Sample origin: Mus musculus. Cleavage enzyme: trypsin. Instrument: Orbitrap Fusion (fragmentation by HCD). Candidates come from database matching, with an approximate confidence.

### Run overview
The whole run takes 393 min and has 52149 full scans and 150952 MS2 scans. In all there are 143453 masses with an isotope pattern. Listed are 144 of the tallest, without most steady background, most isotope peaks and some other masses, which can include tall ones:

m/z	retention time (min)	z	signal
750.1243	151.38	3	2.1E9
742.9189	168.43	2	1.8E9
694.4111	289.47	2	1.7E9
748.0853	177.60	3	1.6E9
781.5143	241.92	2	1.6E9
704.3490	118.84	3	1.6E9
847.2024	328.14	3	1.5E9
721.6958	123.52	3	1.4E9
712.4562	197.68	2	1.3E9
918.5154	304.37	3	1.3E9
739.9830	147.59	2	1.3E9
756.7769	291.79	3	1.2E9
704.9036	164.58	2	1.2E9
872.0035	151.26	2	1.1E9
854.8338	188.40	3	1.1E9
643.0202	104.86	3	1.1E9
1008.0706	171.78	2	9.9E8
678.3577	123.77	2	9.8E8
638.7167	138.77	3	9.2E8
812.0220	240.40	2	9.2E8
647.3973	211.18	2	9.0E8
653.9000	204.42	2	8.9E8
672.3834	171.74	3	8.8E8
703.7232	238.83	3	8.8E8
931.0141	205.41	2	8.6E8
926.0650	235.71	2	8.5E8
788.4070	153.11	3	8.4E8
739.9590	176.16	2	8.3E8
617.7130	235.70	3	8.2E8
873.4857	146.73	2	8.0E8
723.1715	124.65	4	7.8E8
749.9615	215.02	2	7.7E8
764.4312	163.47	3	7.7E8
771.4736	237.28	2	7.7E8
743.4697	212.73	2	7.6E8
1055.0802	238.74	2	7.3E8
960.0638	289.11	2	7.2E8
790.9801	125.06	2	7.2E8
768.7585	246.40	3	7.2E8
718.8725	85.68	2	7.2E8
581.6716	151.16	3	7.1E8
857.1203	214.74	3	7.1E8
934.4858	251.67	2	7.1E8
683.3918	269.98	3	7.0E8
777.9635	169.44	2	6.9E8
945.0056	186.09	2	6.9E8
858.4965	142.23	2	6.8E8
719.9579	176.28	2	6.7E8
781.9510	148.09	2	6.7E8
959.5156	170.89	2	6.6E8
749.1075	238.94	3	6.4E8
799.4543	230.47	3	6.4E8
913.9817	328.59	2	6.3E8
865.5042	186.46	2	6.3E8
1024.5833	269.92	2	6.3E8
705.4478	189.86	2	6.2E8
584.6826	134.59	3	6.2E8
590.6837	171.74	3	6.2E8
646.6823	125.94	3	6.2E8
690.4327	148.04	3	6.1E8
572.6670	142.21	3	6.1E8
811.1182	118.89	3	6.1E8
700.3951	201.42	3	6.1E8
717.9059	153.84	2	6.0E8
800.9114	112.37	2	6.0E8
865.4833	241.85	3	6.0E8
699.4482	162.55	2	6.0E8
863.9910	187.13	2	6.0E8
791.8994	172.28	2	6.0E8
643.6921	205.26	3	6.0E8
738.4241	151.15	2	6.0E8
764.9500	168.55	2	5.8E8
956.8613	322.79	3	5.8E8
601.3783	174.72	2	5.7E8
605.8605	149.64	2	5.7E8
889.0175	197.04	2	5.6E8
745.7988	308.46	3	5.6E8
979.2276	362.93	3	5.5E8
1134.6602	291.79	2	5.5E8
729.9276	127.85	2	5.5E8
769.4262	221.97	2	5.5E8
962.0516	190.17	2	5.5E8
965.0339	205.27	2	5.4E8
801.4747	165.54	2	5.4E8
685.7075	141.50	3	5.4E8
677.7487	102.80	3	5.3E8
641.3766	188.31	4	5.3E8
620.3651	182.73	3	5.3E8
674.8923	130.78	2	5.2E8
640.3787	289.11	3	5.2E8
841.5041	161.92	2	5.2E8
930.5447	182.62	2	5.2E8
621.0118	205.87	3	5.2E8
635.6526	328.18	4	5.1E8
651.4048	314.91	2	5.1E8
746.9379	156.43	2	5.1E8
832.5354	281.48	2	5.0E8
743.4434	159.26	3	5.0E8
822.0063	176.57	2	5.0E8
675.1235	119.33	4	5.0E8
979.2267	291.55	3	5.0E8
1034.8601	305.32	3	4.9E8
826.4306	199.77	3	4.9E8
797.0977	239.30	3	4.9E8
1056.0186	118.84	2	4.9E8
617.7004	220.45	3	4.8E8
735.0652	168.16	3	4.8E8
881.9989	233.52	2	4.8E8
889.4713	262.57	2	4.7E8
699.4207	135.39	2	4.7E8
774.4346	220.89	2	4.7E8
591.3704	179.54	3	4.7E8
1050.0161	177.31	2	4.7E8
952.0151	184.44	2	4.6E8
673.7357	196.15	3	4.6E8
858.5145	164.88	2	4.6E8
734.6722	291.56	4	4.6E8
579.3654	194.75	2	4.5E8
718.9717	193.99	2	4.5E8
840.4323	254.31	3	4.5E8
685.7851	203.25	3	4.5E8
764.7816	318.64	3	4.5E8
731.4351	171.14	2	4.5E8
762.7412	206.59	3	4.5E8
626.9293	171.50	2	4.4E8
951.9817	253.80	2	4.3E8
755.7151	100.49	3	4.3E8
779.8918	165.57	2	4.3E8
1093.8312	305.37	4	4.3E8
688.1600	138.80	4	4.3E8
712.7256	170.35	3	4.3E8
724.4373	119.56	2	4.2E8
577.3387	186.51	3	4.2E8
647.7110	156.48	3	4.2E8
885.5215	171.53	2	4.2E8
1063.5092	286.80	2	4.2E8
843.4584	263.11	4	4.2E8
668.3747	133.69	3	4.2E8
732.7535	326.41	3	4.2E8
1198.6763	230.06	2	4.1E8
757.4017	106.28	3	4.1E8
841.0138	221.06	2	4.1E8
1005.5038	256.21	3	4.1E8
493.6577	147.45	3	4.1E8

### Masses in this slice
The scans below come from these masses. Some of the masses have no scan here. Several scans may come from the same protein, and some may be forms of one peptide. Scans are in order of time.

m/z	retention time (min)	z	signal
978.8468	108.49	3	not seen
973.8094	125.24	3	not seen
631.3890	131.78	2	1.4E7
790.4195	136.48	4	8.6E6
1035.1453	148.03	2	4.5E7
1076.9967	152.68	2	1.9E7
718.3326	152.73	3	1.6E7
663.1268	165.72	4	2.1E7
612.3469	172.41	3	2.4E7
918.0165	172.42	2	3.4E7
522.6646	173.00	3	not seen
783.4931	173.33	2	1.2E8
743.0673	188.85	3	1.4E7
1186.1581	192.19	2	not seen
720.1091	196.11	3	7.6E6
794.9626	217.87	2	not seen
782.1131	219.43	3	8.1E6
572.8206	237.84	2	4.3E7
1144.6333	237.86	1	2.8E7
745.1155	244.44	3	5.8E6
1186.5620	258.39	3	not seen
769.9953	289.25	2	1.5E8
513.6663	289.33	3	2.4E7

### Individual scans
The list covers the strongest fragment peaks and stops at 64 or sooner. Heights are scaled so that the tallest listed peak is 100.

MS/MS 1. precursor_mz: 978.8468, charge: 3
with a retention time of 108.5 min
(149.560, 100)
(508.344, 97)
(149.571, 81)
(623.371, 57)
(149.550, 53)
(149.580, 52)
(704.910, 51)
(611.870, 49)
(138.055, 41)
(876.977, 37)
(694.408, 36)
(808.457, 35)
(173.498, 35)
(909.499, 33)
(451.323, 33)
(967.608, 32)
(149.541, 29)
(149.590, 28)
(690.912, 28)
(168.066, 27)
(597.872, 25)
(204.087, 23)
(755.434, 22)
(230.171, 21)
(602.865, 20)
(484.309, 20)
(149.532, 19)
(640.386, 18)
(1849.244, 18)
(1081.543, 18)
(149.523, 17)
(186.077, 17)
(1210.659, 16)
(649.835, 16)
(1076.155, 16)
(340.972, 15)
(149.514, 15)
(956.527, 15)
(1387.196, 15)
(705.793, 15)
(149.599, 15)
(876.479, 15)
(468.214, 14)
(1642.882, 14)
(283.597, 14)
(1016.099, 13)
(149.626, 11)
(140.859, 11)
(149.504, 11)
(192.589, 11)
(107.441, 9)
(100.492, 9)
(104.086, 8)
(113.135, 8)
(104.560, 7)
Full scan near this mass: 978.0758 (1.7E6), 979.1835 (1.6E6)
Fragment matches:
451.32 y_1 +K[TMTpro]
508.34 y_2 +G
623.37 y_3 +N[Deamidated]
694.41 y_4 +A
808.46 y_5 +N
909.50 y_6 +T
1081.54 y_8 +GD
967.61 b_3 +[TMTpro]-K[TMTpro]TE
484.31 b_3++
611.87 b_6++ +PSA
704.91 b_7++ +W
755.43 b_8++ +T
876.98 b_10++ +QD
602.87 b_6-H2O++
Peptide candidates:
* [TMTpro]-K[TMTpro]TEPSAWTQDTGDTNAN[Deamidated]GK[TMTpro] | confident

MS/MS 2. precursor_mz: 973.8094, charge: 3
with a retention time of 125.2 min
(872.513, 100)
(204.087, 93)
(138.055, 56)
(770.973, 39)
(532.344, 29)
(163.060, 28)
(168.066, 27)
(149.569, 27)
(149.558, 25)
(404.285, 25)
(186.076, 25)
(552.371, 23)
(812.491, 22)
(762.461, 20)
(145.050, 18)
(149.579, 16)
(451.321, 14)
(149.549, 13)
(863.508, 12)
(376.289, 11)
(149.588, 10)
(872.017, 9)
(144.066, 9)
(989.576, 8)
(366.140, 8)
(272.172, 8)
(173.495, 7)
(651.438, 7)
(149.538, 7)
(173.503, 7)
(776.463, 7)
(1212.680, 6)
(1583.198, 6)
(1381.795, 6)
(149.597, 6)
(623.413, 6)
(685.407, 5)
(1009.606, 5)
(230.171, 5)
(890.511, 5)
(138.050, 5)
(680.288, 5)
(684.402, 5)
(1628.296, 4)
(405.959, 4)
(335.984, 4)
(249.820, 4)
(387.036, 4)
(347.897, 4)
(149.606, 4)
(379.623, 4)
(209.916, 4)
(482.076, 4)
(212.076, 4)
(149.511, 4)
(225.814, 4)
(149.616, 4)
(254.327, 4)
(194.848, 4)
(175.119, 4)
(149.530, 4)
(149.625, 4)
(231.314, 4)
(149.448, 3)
Fragment matches:
451.32 y_1 +K[TMTpro]
552.37 y_2 +T
651.44 y_3 +V
1009.61 y_6 +PFN
404.29 b_1 +[TMTpro]-V
532.34 b_2 +Q
776.46 b_4 +PF
890.51 b_5 +N
989.58 b_6 +V
376.29 a_1
138.06 oxonium HexNAc fragment
144.07 oxonium HexNAc fragment
168.07 oxonium HexNAc-2H2O
186.08 oxonium HexNAc-H2O
204.09 oxonium HexNAc
366.14 oxonium HexHexNAc
770.97 Y0++
872.51 Y1++
Peptide candidates:
* [TMTpro]-VQPFN[Glycan:HexNAc2Hex6]VTK[TMTpro] | fairly confident

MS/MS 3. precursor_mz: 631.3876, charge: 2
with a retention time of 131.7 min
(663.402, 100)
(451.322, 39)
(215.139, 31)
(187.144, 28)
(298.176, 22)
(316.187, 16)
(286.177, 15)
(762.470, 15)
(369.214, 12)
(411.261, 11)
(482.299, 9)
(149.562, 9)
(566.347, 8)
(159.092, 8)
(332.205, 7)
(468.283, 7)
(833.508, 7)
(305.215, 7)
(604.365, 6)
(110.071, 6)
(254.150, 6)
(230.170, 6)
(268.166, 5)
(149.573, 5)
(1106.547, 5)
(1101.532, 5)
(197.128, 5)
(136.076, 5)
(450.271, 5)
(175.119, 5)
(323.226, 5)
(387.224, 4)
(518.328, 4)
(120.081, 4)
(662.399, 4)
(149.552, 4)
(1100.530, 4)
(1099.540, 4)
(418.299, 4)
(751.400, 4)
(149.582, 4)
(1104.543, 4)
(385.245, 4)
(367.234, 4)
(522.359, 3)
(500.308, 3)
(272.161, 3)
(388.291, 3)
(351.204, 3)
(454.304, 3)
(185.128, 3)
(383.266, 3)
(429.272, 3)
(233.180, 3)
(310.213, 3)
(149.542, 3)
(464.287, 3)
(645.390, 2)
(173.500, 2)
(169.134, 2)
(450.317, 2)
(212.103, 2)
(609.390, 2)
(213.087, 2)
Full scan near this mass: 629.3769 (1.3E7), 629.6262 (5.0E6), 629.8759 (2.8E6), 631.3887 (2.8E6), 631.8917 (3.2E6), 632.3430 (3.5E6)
Fragment matches:
451.32 y_1 +K[TMTpro]
566.35 y_2 +D
663.40 y_3 +P
762.47 y_4 +V
833.51 y_5 +A
215.14 b_2 +TI
316.19 b_3 +T
429.27 b_4 +I
500.31 b_5 +A
645.39 y_3-H2O
197.13 b_2-H2O
298.18 b_3-H2O
411.26 b_4-H2O
482.30 b_5-H2O
187.14 a_2
185.13 IA internal
213.09 PD internal
268.17 AVP internal
286.18 TIA internal
385.25 TIAV internal
305.22 intact tag
Peptide candidates:
* TITIAVPDK[TMTpro] | confident

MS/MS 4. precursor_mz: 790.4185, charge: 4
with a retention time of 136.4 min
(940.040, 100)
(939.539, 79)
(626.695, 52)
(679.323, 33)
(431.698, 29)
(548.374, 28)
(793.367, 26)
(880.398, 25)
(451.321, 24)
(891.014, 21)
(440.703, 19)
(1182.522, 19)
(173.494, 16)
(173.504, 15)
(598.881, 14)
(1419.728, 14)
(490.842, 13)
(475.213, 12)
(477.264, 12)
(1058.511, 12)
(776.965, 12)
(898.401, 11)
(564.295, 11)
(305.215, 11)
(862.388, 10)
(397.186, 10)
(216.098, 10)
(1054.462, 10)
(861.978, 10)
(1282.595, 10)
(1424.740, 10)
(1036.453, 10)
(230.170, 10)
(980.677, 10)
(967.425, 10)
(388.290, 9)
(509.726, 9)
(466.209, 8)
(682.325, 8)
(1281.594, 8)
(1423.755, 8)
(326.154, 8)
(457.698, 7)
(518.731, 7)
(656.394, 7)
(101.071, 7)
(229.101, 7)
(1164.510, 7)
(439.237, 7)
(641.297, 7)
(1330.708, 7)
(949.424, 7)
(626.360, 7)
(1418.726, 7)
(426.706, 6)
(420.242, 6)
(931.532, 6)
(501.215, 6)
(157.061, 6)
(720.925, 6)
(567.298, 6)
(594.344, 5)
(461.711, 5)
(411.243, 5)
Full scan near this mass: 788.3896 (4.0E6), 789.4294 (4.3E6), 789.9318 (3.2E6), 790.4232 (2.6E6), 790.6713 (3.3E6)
Fragment matches:
451.32 y_1 +K[TMTpro]
548.37 y_2 +P
980.68 y_3 +K[TMTpro]
490.84 y_3++
598.88 y_5++ +TD
656.39 y_6++ +D
776.97 y_8++ +LQ
891.01 y_10++ +PM
594.34 y_10+++
939.54 y_11++ +P
626.70 y_11+++
477.26 b_2 +[TMTpro]-GD
564.30 b_3 +S
679.32 b_4 +D
793.37 b_5 +N
880.40 b_6 +S
967.43 b_7 +S
1054.46 b_8 +S
1182.52 b_9 +Q
1281.59 b_10 +V
862.39 b_6-H2O
949.42 b_7-H2O
1036.45 b_8-H2O
1164.51 b_9-H2O
216.10 SQ internal
229.10 PM internal
326.15 PPM internal
439.24 PPML internal
567.30 PPMLQ internal
682.33 PPMLQD internal
101.07 immonium Q
305.22 intact tag
940.04 y_11++ iso1
1282.60 b_10 iso1
Peptide candidates:
* [TMTpro]-GDSDNSSSQVPPMLQDTDK[TMTpro]PK[TMTpro] | confident

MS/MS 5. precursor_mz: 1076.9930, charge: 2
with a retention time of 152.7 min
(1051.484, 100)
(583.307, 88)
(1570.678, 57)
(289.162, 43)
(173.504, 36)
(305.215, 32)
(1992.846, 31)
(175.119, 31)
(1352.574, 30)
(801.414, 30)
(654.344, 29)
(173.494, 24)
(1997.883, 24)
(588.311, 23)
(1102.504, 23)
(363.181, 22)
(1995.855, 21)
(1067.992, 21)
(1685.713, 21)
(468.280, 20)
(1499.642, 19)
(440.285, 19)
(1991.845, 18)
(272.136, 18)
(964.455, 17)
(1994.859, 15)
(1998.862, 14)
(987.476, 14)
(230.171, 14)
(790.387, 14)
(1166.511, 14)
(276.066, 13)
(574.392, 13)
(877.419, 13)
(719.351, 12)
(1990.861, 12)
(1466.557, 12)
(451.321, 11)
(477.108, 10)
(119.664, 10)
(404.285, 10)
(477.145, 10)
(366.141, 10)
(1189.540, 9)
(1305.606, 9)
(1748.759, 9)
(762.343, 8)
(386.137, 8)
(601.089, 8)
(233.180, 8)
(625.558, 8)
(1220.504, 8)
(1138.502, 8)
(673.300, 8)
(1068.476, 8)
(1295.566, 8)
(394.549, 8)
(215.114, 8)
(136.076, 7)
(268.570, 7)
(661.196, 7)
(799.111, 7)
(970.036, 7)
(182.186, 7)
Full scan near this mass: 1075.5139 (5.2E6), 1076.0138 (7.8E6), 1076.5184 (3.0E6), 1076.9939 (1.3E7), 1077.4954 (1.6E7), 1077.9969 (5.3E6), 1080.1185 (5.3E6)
Fragment matches:
175.12 y_1 +R
289.16 y_2 +N
588.31 y_5 +GIE
719.35 y_6 +M
790.39 y_7 +A
877.42 y_8 +S
964.46 y_9 +S
1051.48 y_10 +S
1166.51 y_11 +D
1295.57 y_12 +E
1352.57 y_13 +G
1499.64 y_14 +F
1570.68 y_15 +A
1685.71 y_16 +D
468.28 b_1 +[TMTpro]-Y
583.31 b_2 +D
654.34 b_3 +A
801.41 b_4 +F
987.48 b_6 +GE
1102.50 b_7 +D
1189.54 b_8 +S
272.14 y_2-NH3
440.29 a_1
1067.99 p-H2O++
1068.48 p-NH3++
136.08 immonium Y
305.22 intact tag
Peptide candidates:
* [TMTpro]-YDAFGEDSSSAMGIENR | confident

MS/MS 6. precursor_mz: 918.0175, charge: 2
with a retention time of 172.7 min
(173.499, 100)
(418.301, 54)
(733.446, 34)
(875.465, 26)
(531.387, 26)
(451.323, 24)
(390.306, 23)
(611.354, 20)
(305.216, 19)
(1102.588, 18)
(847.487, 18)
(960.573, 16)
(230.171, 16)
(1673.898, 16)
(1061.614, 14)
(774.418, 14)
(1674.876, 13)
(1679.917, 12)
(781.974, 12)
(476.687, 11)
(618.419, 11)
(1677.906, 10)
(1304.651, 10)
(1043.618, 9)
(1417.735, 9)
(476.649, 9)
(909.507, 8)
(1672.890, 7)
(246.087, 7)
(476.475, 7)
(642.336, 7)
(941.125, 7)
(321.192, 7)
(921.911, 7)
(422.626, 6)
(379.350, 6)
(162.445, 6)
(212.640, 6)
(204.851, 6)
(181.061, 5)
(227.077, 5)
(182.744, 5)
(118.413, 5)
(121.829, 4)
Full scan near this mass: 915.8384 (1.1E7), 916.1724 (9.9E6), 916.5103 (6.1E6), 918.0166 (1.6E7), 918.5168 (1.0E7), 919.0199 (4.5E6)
Fragment matches:
451.32 y_1 +K[TMTpro]
611.35 y_2 +C[Carbamidomethyl]
774.42 y_3 +Y
875.47 y_4 +T
1102.59 y_6 +NL
1304.65 y_8 +SD
1417.74 y_9 +I
418.30 b_1 +[TMTpro]-I
531.39 b_2 +I
618.42 b_3 +S
733.45 b_4 +D
847.49 b_5 +N
960.57 b_6 +L
1061.61 b_7 +T
1043.62 b_7-H2O
390.31 a_1
909.51 p-NH3++
305.22 intact tag
Peptide candidates:
* [TMTpro]-IISDNLTYC[Carbamidomethyl]K[TMTpro] | confident

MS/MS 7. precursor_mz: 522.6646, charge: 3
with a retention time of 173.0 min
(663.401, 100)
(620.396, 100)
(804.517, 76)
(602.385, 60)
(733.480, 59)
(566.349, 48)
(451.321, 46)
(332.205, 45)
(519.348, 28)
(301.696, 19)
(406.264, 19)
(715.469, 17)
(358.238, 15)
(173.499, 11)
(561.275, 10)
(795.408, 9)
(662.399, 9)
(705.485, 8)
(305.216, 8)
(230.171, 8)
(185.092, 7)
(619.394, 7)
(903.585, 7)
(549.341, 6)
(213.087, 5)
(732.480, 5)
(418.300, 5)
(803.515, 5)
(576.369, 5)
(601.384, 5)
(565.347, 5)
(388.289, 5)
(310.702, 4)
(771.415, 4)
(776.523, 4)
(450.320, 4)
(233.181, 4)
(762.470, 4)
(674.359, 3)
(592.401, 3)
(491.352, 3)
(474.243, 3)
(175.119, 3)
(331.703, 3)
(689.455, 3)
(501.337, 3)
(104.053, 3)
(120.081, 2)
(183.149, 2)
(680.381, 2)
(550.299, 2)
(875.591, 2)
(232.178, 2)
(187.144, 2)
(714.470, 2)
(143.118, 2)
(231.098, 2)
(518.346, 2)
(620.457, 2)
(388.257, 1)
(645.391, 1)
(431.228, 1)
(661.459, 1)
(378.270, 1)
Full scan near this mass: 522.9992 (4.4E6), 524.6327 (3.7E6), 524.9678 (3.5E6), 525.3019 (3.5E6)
Against scan 3, this peptide measures about 304.21 Da heavier. Recurring here: scan 3's y_1, y_2, y_3 and y_4. Moved by the same mass: scan 3's b_2 to 519.35, b_3 to 620.40, b_4 to 733.48, b_5 to 804.52.
Fragment matches:
451.32 y_1 +K[TMTpro]
566.35 y_2 +D
663.40 y_3 +P
332.21 y_3++
762.47 y_4 +V
406.26 b_1 +[TMTpro]-T
519.35 b_2 +I
620.40 b_3 +T
733.48 b_4 +I
804.52 b_5 +A
903.59 b_6 +V
645.39 y_3-H2O
501.34 b_2-H2O
602.39 b_3-H2O
715.47 b_4-H2O
378.27 a_1
491.35 a_2
592.40 a_3
705.49 a_4
776.52 a_5
875.59 a_6
185.09 PD-CO internal
213.09 PD internal
305.22 intact tag
Peptide candidates:
* [TMTpro]-TITIAVPDK[TMTpro] | confident

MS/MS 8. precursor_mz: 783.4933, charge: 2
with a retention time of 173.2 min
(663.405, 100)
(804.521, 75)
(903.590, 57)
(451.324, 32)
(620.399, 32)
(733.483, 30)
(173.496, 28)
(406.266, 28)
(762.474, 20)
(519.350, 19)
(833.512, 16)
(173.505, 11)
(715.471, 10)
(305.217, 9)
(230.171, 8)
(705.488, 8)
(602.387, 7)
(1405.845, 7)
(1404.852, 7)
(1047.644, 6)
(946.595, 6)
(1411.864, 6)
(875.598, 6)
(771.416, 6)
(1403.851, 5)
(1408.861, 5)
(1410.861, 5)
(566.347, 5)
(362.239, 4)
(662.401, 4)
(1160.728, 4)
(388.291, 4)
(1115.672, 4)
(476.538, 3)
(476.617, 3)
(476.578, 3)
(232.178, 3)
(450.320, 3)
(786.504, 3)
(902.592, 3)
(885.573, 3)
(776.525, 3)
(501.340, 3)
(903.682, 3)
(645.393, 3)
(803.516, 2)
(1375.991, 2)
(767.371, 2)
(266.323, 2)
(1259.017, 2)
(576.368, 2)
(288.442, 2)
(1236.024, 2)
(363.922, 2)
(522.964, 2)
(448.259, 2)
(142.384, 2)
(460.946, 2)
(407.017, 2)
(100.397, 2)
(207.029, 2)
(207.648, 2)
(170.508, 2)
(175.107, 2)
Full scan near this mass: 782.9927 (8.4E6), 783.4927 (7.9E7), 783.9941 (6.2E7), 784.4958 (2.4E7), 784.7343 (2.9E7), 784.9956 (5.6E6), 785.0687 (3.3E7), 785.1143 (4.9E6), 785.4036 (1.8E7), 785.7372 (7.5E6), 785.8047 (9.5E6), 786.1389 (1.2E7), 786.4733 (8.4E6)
The same neutral mass as scan 7, in a different charge state and at about the same time. The peaks in common include that scan's b_3, b_4, b_5, b_6, y_1, y_2, y_3 and y_4.
Fragment matches:
451.32 y_1 +K[TMTpro]
566.35 y_2 +D
663.41 y_3 +P
762.47 y_4 +V
833.51 y_5 +A
946.60 y_6 +I
1047.64 y_7 +T
1160.73 y_8 +I
406.27 b_1 +[TMTpro]-T
519.35 b_2 +I
620.40 b_3 +T
733.48 b_4 +I
804.52 b_5 +A
903.59 b_6 +V
1115.67 b_8 +PD
645.39 y_3-H2O
501.34 b_2-H2O
602.39 b_3-H2O
715.47 b_4-H2O
786.50 b_5-H2O
885.57 b_6-H2O
705.49 a_4
776.53 a_5
875.60 a_6
305.22 intact tag
Peptide candidates:
* [TMTpro]-TITIAVPDK[TMTpro] | confident

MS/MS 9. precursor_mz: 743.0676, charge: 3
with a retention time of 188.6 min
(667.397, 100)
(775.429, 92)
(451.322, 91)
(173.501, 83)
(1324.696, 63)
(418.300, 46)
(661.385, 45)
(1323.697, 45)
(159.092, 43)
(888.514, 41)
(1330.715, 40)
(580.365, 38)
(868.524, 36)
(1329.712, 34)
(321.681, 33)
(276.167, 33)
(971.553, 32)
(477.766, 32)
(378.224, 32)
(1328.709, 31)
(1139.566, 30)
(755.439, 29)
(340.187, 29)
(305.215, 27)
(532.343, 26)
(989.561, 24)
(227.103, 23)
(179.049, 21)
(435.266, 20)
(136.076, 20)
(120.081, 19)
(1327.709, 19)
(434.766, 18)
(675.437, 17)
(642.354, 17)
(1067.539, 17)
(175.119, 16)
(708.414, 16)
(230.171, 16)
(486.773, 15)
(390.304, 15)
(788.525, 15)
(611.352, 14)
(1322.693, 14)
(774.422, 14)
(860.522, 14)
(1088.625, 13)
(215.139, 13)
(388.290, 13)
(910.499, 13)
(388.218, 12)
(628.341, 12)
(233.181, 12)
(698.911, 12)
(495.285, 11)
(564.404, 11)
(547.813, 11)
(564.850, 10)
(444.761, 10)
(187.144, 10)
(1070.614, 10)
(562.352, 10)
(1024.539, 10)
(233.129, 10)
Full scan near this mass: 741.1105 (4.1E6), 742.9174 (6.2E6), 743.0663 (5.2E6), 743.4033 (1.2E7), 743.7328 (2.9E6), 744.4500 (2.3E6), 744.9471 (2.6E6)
Fragment matches:
451.32 y_1 +K[TMTpro]
580.37 y_2 +E
667.40 y_3 +S
910.50 y_5 +GW
1024.54 y_7 +GG
1139.57 y_8 +N[Deamidated]
418.30 b_1 +[TMTpro]-L
532.34 b_2 +N
661.39 b_3 +E
775.43 b_4 +N
888.51 b_5 +L
989.56 b_6 +T
1088.63 b_7 +V
562.35 y_2-H2O
971.55 b_6-H2O
1070.61 b_7-H2O
390.30 a_1
860.52 a_5
187.14 LT-CO internal
215.14 LT internal
159.09 immonium W
305.22 intact tag
Peptide candidates:
* [TMTpro]-LNENLTVN[Deamidated]GGGWSEK[TMTpro] | fairly confident

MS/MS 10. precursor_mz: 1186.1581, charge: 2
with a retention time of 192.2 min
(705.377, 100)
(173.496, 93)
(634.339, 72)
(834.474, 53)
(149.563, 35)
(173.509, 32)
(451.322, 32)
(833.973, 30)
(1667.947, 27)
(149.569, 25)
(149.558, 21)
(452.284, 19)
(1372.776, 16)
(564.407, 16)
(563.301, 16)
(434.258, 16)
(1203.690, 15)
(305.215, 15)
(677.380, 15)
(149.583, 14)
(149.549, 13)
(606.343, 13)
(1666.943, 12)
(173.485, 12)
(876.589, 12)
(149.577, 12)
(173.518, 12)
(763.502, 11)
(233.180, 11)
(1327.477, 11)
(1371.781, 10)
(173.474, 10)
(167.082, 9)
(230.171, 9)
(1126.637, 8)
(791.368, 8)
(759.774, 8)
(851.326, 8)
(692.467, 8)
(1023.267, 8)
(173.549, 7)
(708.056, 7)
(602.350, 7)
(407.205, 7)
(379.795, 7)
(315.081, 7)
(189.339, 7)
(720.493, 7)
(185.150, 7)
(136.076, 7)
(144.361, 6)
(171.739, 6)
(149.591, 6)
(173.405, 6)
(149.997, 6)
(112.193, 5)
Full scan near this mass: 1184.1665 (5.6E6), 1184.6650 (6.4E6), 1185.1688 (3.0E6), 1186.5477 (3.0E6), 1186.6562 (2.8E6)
Fragment matches:
451.32 y_1 +K[TMTpro]
564.41 y_2 +L
692.47 y_3 +Q
763.50 y_4 +A
876.59 y_5 +L
1203.69 y_8 +PDD
602.35 y_8++
1371.78 y_10 +PA
1666.94 y_13 +PPT
833.97 y_13++
434.26 b_1 +[TMTpro]-E
563.30 b_2 +E
634.34 b_3 +A
705.38 b_4 +A
606.34 a_3
677.38 a_4
305.22 intact tag
834.47 y_13++ iso1
1372.78 y_10 iso1
Peptide candidates:
* [TMTpro]-EEAAPPTPAPDDLAQLK[TMTpro] | confident

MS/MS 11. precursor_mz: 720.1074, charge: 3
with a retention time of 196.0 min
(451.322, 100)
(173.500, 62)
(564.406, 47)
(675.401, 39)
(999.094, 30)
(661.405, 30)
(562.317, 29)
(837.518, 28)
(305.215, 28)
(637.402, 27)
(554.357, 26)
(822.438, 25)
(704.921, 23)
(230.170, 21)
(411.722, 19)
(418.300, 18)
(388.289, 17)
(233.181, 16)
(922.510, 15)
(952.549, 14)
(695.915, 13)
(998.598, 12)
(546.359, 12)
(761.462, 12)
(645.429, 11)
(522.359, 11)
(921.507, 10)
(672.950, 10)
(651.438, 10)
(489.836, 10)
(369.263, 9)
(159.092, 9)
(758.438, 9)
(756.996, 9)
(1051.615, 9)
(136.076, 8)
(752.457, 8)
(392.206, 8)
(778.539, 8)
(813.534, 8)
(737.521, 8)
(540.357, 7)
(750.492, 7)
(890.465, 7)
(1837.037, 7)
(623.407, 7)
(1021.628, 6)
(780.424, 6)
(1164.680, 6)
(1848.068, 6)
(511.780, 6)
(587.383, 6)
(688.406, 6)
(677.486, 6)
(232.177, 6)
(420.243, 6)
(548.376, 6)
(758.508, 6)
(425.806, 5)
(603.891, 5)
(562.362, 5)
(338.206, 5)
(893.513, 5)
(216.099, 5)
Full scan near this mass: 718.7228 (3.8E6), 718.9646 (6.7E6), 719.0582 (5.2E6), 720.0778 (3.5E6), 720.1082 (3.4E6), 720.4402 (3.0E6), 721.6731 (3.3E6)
Fragment matches:
451.32 y_1 +K[TMTpro]
637.40 y_2 +W
750.49 y_3 +L
837.52 y_4 +S
952.55 y_5 +D
1051.62 y_6 +V
737.52 b_1 +[TMTpro]-K[TMTpro]
369.26 b_1++
425.81 b_2++ +L
489.84 b_3++ +Q
554.36 b_4++ +E
603.89 b_5++ +V
661.41 b_6++ +D
704.92 b_7++ +S
761.46 b_8++ +L
695.92 b_7-H2O++
752.46 b_8-H2O++
159.09 immonium W
305.22 intact tag
Peptide candidates:
* [TMTpro]-K[TMTpro]LQEVDSLWK[TMTpro] | confident
Probable second peptide in the scan: [TMTpro]-DAALM[Oxidation]VTNDGATILK[TMTpro], 3+, precursor 719.74. Ions: b_3 562.32, y_2 564.41, b_4 675.40, y_3 677.49, y_4 778.54, b_5 822.44, b_6 921.51, y_7 1021.63

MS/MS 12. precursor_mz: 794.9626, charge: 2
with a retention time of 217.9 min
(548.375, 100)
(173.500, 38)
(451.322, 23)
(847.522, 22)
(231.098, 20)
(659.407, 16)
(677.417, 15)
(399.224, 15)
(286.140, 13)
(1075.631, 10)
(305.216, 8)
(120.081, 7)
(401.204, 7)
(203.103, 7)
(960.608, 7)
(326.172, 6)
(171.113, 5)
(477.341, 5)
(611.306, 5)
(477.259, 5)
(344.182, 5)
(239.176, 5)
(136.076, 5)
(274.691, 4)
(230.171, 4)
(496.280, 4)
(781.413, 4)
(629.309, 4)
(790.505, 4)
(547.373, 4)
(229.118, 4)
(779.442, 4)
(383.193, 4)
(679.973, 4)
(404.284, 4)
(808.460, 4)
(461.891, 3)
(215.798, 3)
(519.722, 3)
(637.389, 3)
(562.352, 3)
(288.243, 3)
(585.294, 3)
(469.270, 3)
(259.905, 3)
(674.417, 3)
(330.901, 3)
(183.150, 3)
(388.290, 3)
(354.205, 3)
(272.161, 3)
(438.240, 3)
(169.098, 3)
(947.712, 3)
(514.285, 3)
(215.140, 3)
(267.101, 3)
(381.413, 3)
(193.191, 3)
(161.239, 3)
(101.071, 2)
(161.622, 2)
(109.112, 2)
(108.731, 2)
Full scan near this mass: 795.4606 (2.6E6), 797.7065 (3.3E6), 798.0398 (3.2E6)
Fragment matches:
451.32 y_1 +K[TMTpro]
548.38 y_2 +P
677.42 y_3 +E
790.51 y_4 +L
847.52 y_5 +G
960.61 y_6 +L
1075.63 y_7 +D
231.10 b_2 +TE
344.18 b_3 +L
401.20 b_4 +G
514.29 b_5 +L
629.31 b_6 +D
659.41 y_3-H2O
326.17 b_3-H2O
383.19 b_4-H2O
496.28 b_5-H2O
611.31 b_6-H2O
781.41 b_8-H2O
203.10 a_2
171.11 LG internal
229.12 LD internal
286.14 GLD internal
399.22 LGLD internal
305.22 intact tag
Peptide candidates:
* TELGLDLGLEPK[TMTpro] | confident

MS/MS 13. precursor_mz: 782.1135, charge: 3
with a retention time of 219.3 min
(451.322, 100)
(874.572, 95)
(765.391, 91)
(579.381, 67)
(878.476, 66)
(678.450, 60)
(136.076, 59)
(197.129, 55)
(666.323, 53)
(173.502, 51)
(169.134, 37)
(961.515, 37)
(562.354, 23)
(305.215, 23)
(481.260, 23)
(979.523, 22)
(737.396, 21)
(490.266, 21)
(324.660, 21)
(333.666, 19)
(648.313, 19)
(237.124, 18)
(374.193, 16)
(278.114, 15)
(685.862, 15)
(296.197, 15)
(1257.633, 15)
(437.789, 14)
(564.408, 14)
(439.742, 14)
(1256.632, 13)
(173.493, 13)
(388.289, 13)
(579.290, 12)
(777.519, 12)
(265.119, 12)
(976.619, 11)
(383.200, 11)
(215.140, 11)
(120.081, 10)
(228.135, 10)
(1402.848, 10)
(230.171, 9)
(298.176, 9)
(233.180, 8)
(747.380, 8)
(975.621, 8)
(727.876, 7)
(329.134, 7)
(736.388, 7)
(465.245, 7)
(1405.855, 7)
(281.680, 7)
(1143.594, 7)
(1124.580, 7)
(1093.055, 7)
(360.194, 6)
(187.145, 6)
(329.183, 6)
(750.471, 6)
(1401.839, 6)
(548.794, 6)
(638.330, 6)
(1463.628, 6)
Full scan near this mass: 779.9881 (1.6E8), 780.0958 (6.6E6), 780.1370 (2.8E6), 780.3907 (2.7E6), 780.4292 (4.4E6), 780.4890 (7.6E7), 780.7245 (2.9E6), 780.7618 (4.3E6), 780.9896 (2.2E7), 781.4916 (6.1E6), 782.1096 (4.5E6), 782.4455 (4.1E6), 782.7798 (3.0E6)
Fragment matches:
451.32 y_1 +K[TMTpro]
579.38 y_2 +Q
678.45 y_3 +V
777.52 y_4 +V
874.57 y_5 +P
437.79 y_5++
975.62 y_6 +T
465.25 b_1 +[TMTpro]-C[Carbamidomethyl]
579.29 b_2 +N
666.32 b_3 +S
765.39 b_4 +V
878.48 b_5 +L
979.52 b_6 +T
1256.63 b_8 +YN
562.35 y_2-NH3
281.68 y_2-NH3++
648.31 b_3-H2O
747.38 b_4-H2O
961.52 b_6-H2O
1124.58 b_7-H2O
638.33 a_3
737.40 a_4
169.13 PV-CO internal
187.15 LT-CO internal
197.13 PV internal
215.14 LT internal
228.14 NL internal
237.12 TY-CO internal
265.12 TY internal
278.11 YN internal
296.20 PVV internal
298.18 TPV internal
329.18 NLT internal
136.08 immonium Y
305.22 intact tag
1257.63 b_8 iso1
Peptide candidates:
* [TMTpro]-C[Carbamidomethyl]NSVLTYNLTPVVQK[TMTpro] | confident

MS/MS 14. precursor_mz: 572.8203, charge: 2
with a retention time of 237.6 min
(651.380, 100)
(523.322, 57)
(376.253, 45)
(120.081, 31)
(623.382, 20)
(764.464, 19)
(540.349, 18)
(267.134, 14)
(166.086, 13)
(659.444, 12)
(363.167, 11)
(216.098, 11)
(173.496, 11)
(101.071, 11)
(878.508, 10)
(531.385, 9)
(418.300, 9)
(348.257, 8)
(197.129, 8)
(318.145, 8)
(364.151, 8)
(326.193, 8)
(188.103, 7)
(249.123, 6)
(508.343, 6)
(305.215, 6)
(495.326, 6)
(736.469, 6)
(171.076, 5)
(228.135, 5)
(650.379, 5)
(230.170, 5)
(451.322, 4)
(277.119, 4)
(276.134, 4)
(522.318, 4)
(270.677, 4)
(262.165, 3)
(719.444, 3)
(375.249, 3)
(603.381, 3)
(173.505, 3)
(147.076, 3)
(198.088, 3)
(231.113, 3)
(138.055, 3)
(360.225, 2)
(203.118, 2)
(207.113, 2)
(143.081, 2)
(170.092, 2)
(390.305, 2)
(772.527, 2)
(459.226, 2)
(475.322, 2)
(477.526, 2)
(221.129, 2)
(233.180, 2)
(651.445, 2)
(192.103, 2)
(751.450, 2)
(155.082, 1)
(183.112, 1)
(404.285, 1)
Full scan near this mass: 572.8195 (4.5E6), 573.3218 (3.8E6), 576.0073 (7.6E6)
Fragment matches:
166.09 y_1 +F
267.13 y_2 +T
376.25 b_1 +[TMTpro]-A
523.32 b_2 +F
651.38 b_3 +Q
764.46 b_4 +I
878.51 b_5 +N
249.12 y_2-H2O
363.17 y_3-H2O
364.15 y_3-NH3
348.26 a_1
495.33 a_2
623.38 a_3
736.47 a_4
188.10 NT-CO internal
198.09 NT-H2O internal
216.10 NT internal
228.14 IN internal
276.13 FQ internal
101.07 immonium Q
120.08 immonium F
305.22 intact tag
Peptide candidates:
* [TMTpro]-AFQINTF | confident

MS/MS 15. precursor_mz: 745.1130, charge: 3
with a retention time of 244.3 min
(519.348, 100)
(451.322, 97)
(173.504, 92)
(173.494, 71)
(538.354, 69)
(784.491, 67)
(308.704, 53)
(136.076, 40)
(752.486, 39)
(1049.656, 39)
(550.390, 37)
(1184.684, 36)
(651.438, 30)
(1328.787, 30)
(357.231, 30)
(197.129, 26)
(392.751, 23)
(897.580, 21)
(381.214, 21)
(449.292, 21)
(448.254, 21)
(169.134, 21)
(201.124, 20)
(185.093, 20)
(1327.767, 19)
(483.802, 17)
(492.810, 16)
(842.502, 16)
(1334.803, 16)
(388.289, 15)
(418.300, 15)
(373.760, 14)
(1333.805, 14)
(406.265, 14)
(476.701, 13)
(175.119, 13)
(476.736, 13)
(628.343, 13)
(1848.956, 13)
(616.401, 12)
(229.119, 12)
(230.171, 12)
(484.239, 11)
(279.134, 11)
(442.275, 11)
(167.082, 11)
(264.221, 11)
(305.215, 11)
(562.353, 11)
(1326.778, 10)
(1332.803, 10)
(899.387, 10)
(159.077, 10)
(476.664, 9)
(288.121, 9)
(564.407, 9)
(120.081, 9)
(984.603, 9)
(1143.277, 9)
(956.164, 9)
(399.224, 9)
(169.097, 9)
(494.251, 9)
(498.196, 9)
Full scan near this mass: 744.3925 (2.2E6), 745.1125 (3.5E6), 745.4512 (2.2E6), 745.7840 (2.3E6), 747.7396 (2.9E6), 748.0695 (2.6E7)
Fragment matches:
451.32 y_1 +K[TMTpro]
538.35 y_2 +S
651.44 y_3 +L
752.49 y_4 +T
1049.66 y_7 +PSI
406.27 b_1 +[TMTpro]-T
519.35 b_2 +L
616.40 b_3 +P
784.49 b_5 +PA
897.58 b_6 +I
984.60 b_7 +S
1184.68 b_9 +AE
288.12 SAE internal
399.22 PSIT internal
305.22 intact tag
Peptide candidates:
* [TMTpro]-TLPPAISAEPSITLSK[TMTpro] | confident

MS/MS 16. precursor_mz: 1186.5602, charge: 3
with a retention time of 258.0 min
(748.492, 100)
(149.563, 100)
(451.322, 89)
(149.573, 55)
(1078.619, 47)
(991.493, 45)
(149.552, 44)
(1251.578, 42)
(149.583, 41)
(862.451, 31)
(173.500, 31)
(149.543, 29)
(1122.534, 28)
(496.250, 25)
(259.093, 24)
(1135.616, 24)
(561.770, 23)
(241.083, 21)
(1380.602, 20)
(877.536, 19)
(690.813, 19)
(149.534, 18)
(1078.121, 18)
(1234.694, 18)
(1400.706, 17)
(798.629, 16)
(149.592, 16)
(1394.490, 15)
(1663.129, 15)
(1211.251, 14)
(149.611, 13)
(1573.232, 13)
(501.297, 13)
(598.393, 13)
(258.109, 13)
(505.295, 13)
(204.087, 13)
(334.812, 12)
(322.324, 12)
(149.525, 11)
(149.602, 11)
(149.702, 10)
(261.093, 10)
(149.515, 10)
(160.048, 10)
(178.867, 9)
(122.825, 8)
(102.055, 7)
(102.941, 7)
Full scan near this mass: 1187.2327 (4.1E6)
Fragment matches:
451.32 y_1 +K[TMTpro]
748.49 y_4 +PTV
877.54 y_5 +E
1135.62 y_7 +EE
1234.69 y_8 +V
505.30 b_2 +[TMTpro]-AE
862.45 b_5 +VEE
991.49 b_6 +E
1122.53 b_7 +M
1251.58 b_8 +E
102.06 immonium E
Peptide candidates:
* [TMTpro]-AEVEEEMEEEEAEEEQVVEEEPTVK[TMTpro] | fairly confident

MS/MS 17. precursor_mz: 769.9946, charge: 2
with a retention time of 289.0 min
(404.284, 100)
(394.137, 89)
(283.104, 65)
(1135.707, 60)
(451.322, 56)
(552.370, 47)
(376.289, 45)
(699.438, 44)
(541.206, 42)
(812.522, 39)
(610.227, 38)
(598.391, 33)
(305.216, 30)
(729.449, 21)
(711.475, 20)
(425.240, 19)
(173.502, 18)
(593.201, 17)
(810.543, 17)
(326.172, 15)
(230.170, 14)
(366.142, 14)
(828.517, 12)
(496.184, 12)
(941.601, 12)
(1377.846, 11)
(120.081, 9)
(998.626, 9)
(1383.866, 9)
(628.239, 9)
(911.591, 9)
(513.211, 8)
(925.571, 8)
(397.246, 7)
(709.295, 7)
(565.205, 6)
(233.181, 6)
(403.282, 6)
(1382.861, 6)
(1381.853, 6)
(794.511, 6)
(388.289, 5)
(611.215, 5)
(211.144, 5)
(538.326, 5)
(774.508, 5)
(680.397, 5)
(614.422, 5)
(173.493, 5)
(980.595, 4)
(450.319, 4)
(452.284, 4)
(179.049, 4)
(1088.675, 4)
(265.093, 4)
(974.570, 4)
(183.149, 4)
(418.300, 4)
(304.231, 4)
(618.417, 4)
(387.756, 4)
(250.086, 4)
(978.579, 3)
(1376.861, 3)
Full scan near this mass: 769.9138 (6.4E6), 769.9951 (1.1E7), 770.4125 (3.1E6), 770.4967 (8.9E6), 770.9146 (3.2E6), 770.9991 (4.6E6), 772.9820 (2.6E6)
Fragment matches:
451.32 y_1 +K[TMTpro]
598.39 y_2 +F
711.48 y_3 +I
810.54 y_4 +V
925.57 y_5 +D
1135.71 y_7 +PL
404.28 b_1 +[TMTpro]-V
614.42 b_3 +PL
729.45 b_4 +D
828.52 b_5 +V
941.60 b_6 +I
1088.68 b_7 +F
376.29 a_1
326.17 PLD internal
425.24 PLDV internal
538.33 PLDVI internal
120.08 immonium F
305.22 intact tag
Peptide candidates:
* [TMTpro]-VPLDVIFK[TMTpro] | confident

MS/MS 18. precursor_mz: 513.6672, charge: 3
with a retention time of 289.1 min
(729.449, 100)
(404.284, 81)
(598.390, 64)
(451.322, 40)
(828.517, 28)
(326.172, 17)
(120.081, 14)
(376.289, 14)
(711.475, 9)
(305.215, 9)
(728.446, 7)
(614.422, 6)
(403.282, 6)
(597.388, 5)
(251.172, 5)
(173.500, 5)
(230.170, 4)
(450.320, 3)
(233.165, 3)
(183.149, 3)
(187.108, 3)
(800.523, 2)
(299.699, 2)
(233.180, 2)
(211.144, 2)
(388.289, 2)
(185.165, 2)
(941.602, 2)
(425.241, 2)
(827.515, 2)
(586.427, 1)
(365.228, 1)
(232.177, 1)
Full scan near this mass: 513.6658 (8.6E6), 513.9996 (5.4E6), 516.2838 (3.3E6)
Same neutral mass as scan 17, in a different charge state and at about the same time. Recurring here: that scan's b_1, b_3, b_4, b_5, b_6, y_1, y_2 and y_3.
Fragment matches:
451.32 y_1 +K[TMTpro]
598.39 y_2 +F
299.70 y_2++
711.48 y_3 +I
404.28 b_1 +[TMTpro]-V
614.42 b_3 +PL
729.45 b_4 +D
828.52 b_5 +V
941.60 b_6 +I
376.29 a_1
586.43 a_3
800.52 a_5
183.15 PL-CO internal
211.14 PL internal
326.17 PLD internal
425.24 PLDV internal
120.08 immonium F
305.22 intact tag
Peptide candidates:
* [TMTpro]-VPLDVIFK[TMTpro] | confident

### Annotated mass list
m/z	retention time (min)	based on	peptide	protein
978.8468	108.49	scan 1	[TMTpro]-K[TMTpro]TEPSAWTQDTGDTNAN[Deamidated]GK[TMTpro]	Mtdh
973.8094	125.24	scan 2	[TMTpro]-VQPFN[Glycan:HexNAc2Hex6]VTK[TMTpro]	Lamp2
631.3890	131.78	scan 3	TITIAVPDK[TMTpro]	Lamp2
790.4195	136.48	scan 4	[TMTpro]-GDSDNSSSQVPPMLQDTDK[TMTpro]PK[TMTpro]	Mtdh
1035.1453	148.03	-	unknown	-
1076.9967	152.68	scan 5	[TMTpro]-YDAFGEDSSSAMGIENR	Nop58
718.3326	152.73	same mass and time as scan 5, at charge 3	[TMTpro]-YDAFGEDSSSAMGIENR	Nop58
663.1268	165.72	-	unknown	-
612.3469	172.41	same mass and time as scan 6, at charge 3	[TMTpro]-IISDNLTYC[Carbamidomethyl]K[TMTpro]	Nop58
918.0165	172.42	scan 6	[TMTpro]-IISDNLTYC[Carbamidomethyl]K[TMTpro]	Nop58
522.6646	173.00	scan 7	[TMTpro]-TITIAVPDK[TMTpro]	Lamp2
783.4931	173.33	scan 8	[TMTpro]-TITIAVPDK[TMTpro]	Lamp2
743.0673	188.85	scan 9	[TMTpro]-LNENLTVN[Deamidated]GGGWSEK[TMTpro]	Mtdh
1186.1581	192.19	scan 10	[TMTpro]-EEAAPPTPAPDDLAQLK[TMTpro]	Mtdh
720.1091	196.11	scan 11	[TMTpro]-K[TMTpro]LQEVDSLWK[TMTpro]	Nop58
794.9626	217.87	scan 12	TELGLDLGLEPK[TMTpro]	Mtdh
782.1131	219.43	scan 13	[TMTpro]-C[Carbamidomethyl]NSVLTYNLTPVVQK[TMTpro]	Lamp2
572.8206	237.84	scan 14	[TMTpro]-AFQINTF	Lamp2
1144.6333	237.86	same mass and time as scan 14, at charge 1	[TMTpro]-AFQINTF	Lamp2
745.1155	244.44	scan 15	[TMTpro]-TLPPAISAEPSITLSK[TMTpro]	Mtdh
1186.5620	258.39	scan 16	[TMTpro]-AEVEEEMEEEEAEEEQVVEEEPTVK[TMTpro]	Nop58
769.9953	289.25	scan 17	[TMTpro]-VPLDVIFK[TMTpro]	Lamp2
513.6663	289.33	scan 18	[TMTpro]-VPLDVIFK[TMTpro]	Lamp2

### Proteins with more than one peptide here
- Scans 1, 4, 9, 10, 12 and 15: 6 peptides of Protein LYRIC (Mtdh, Q80WJ7). These scans cover residues 34-45, 90-106, 274-288, 313-331 and 508-544 of its 579 residues.
- Scans 2, 3, 7, 8, 13, 14, 17 and 18: 5 peptides of Lysosome-associated membrane glycoprotein 2 (Lamp2, P17047). These scans cover residues 59-67, 141-163, 347-353 and 357-364 of its 415 residues.
- Scans 5, 6, 11 and 16: 4 peptides of Nucleolar protein 58 (Nop58, Q6DFW4). These scans cover residues 21-30, 197-206, 372-388 and 468-492 of its 536 residues.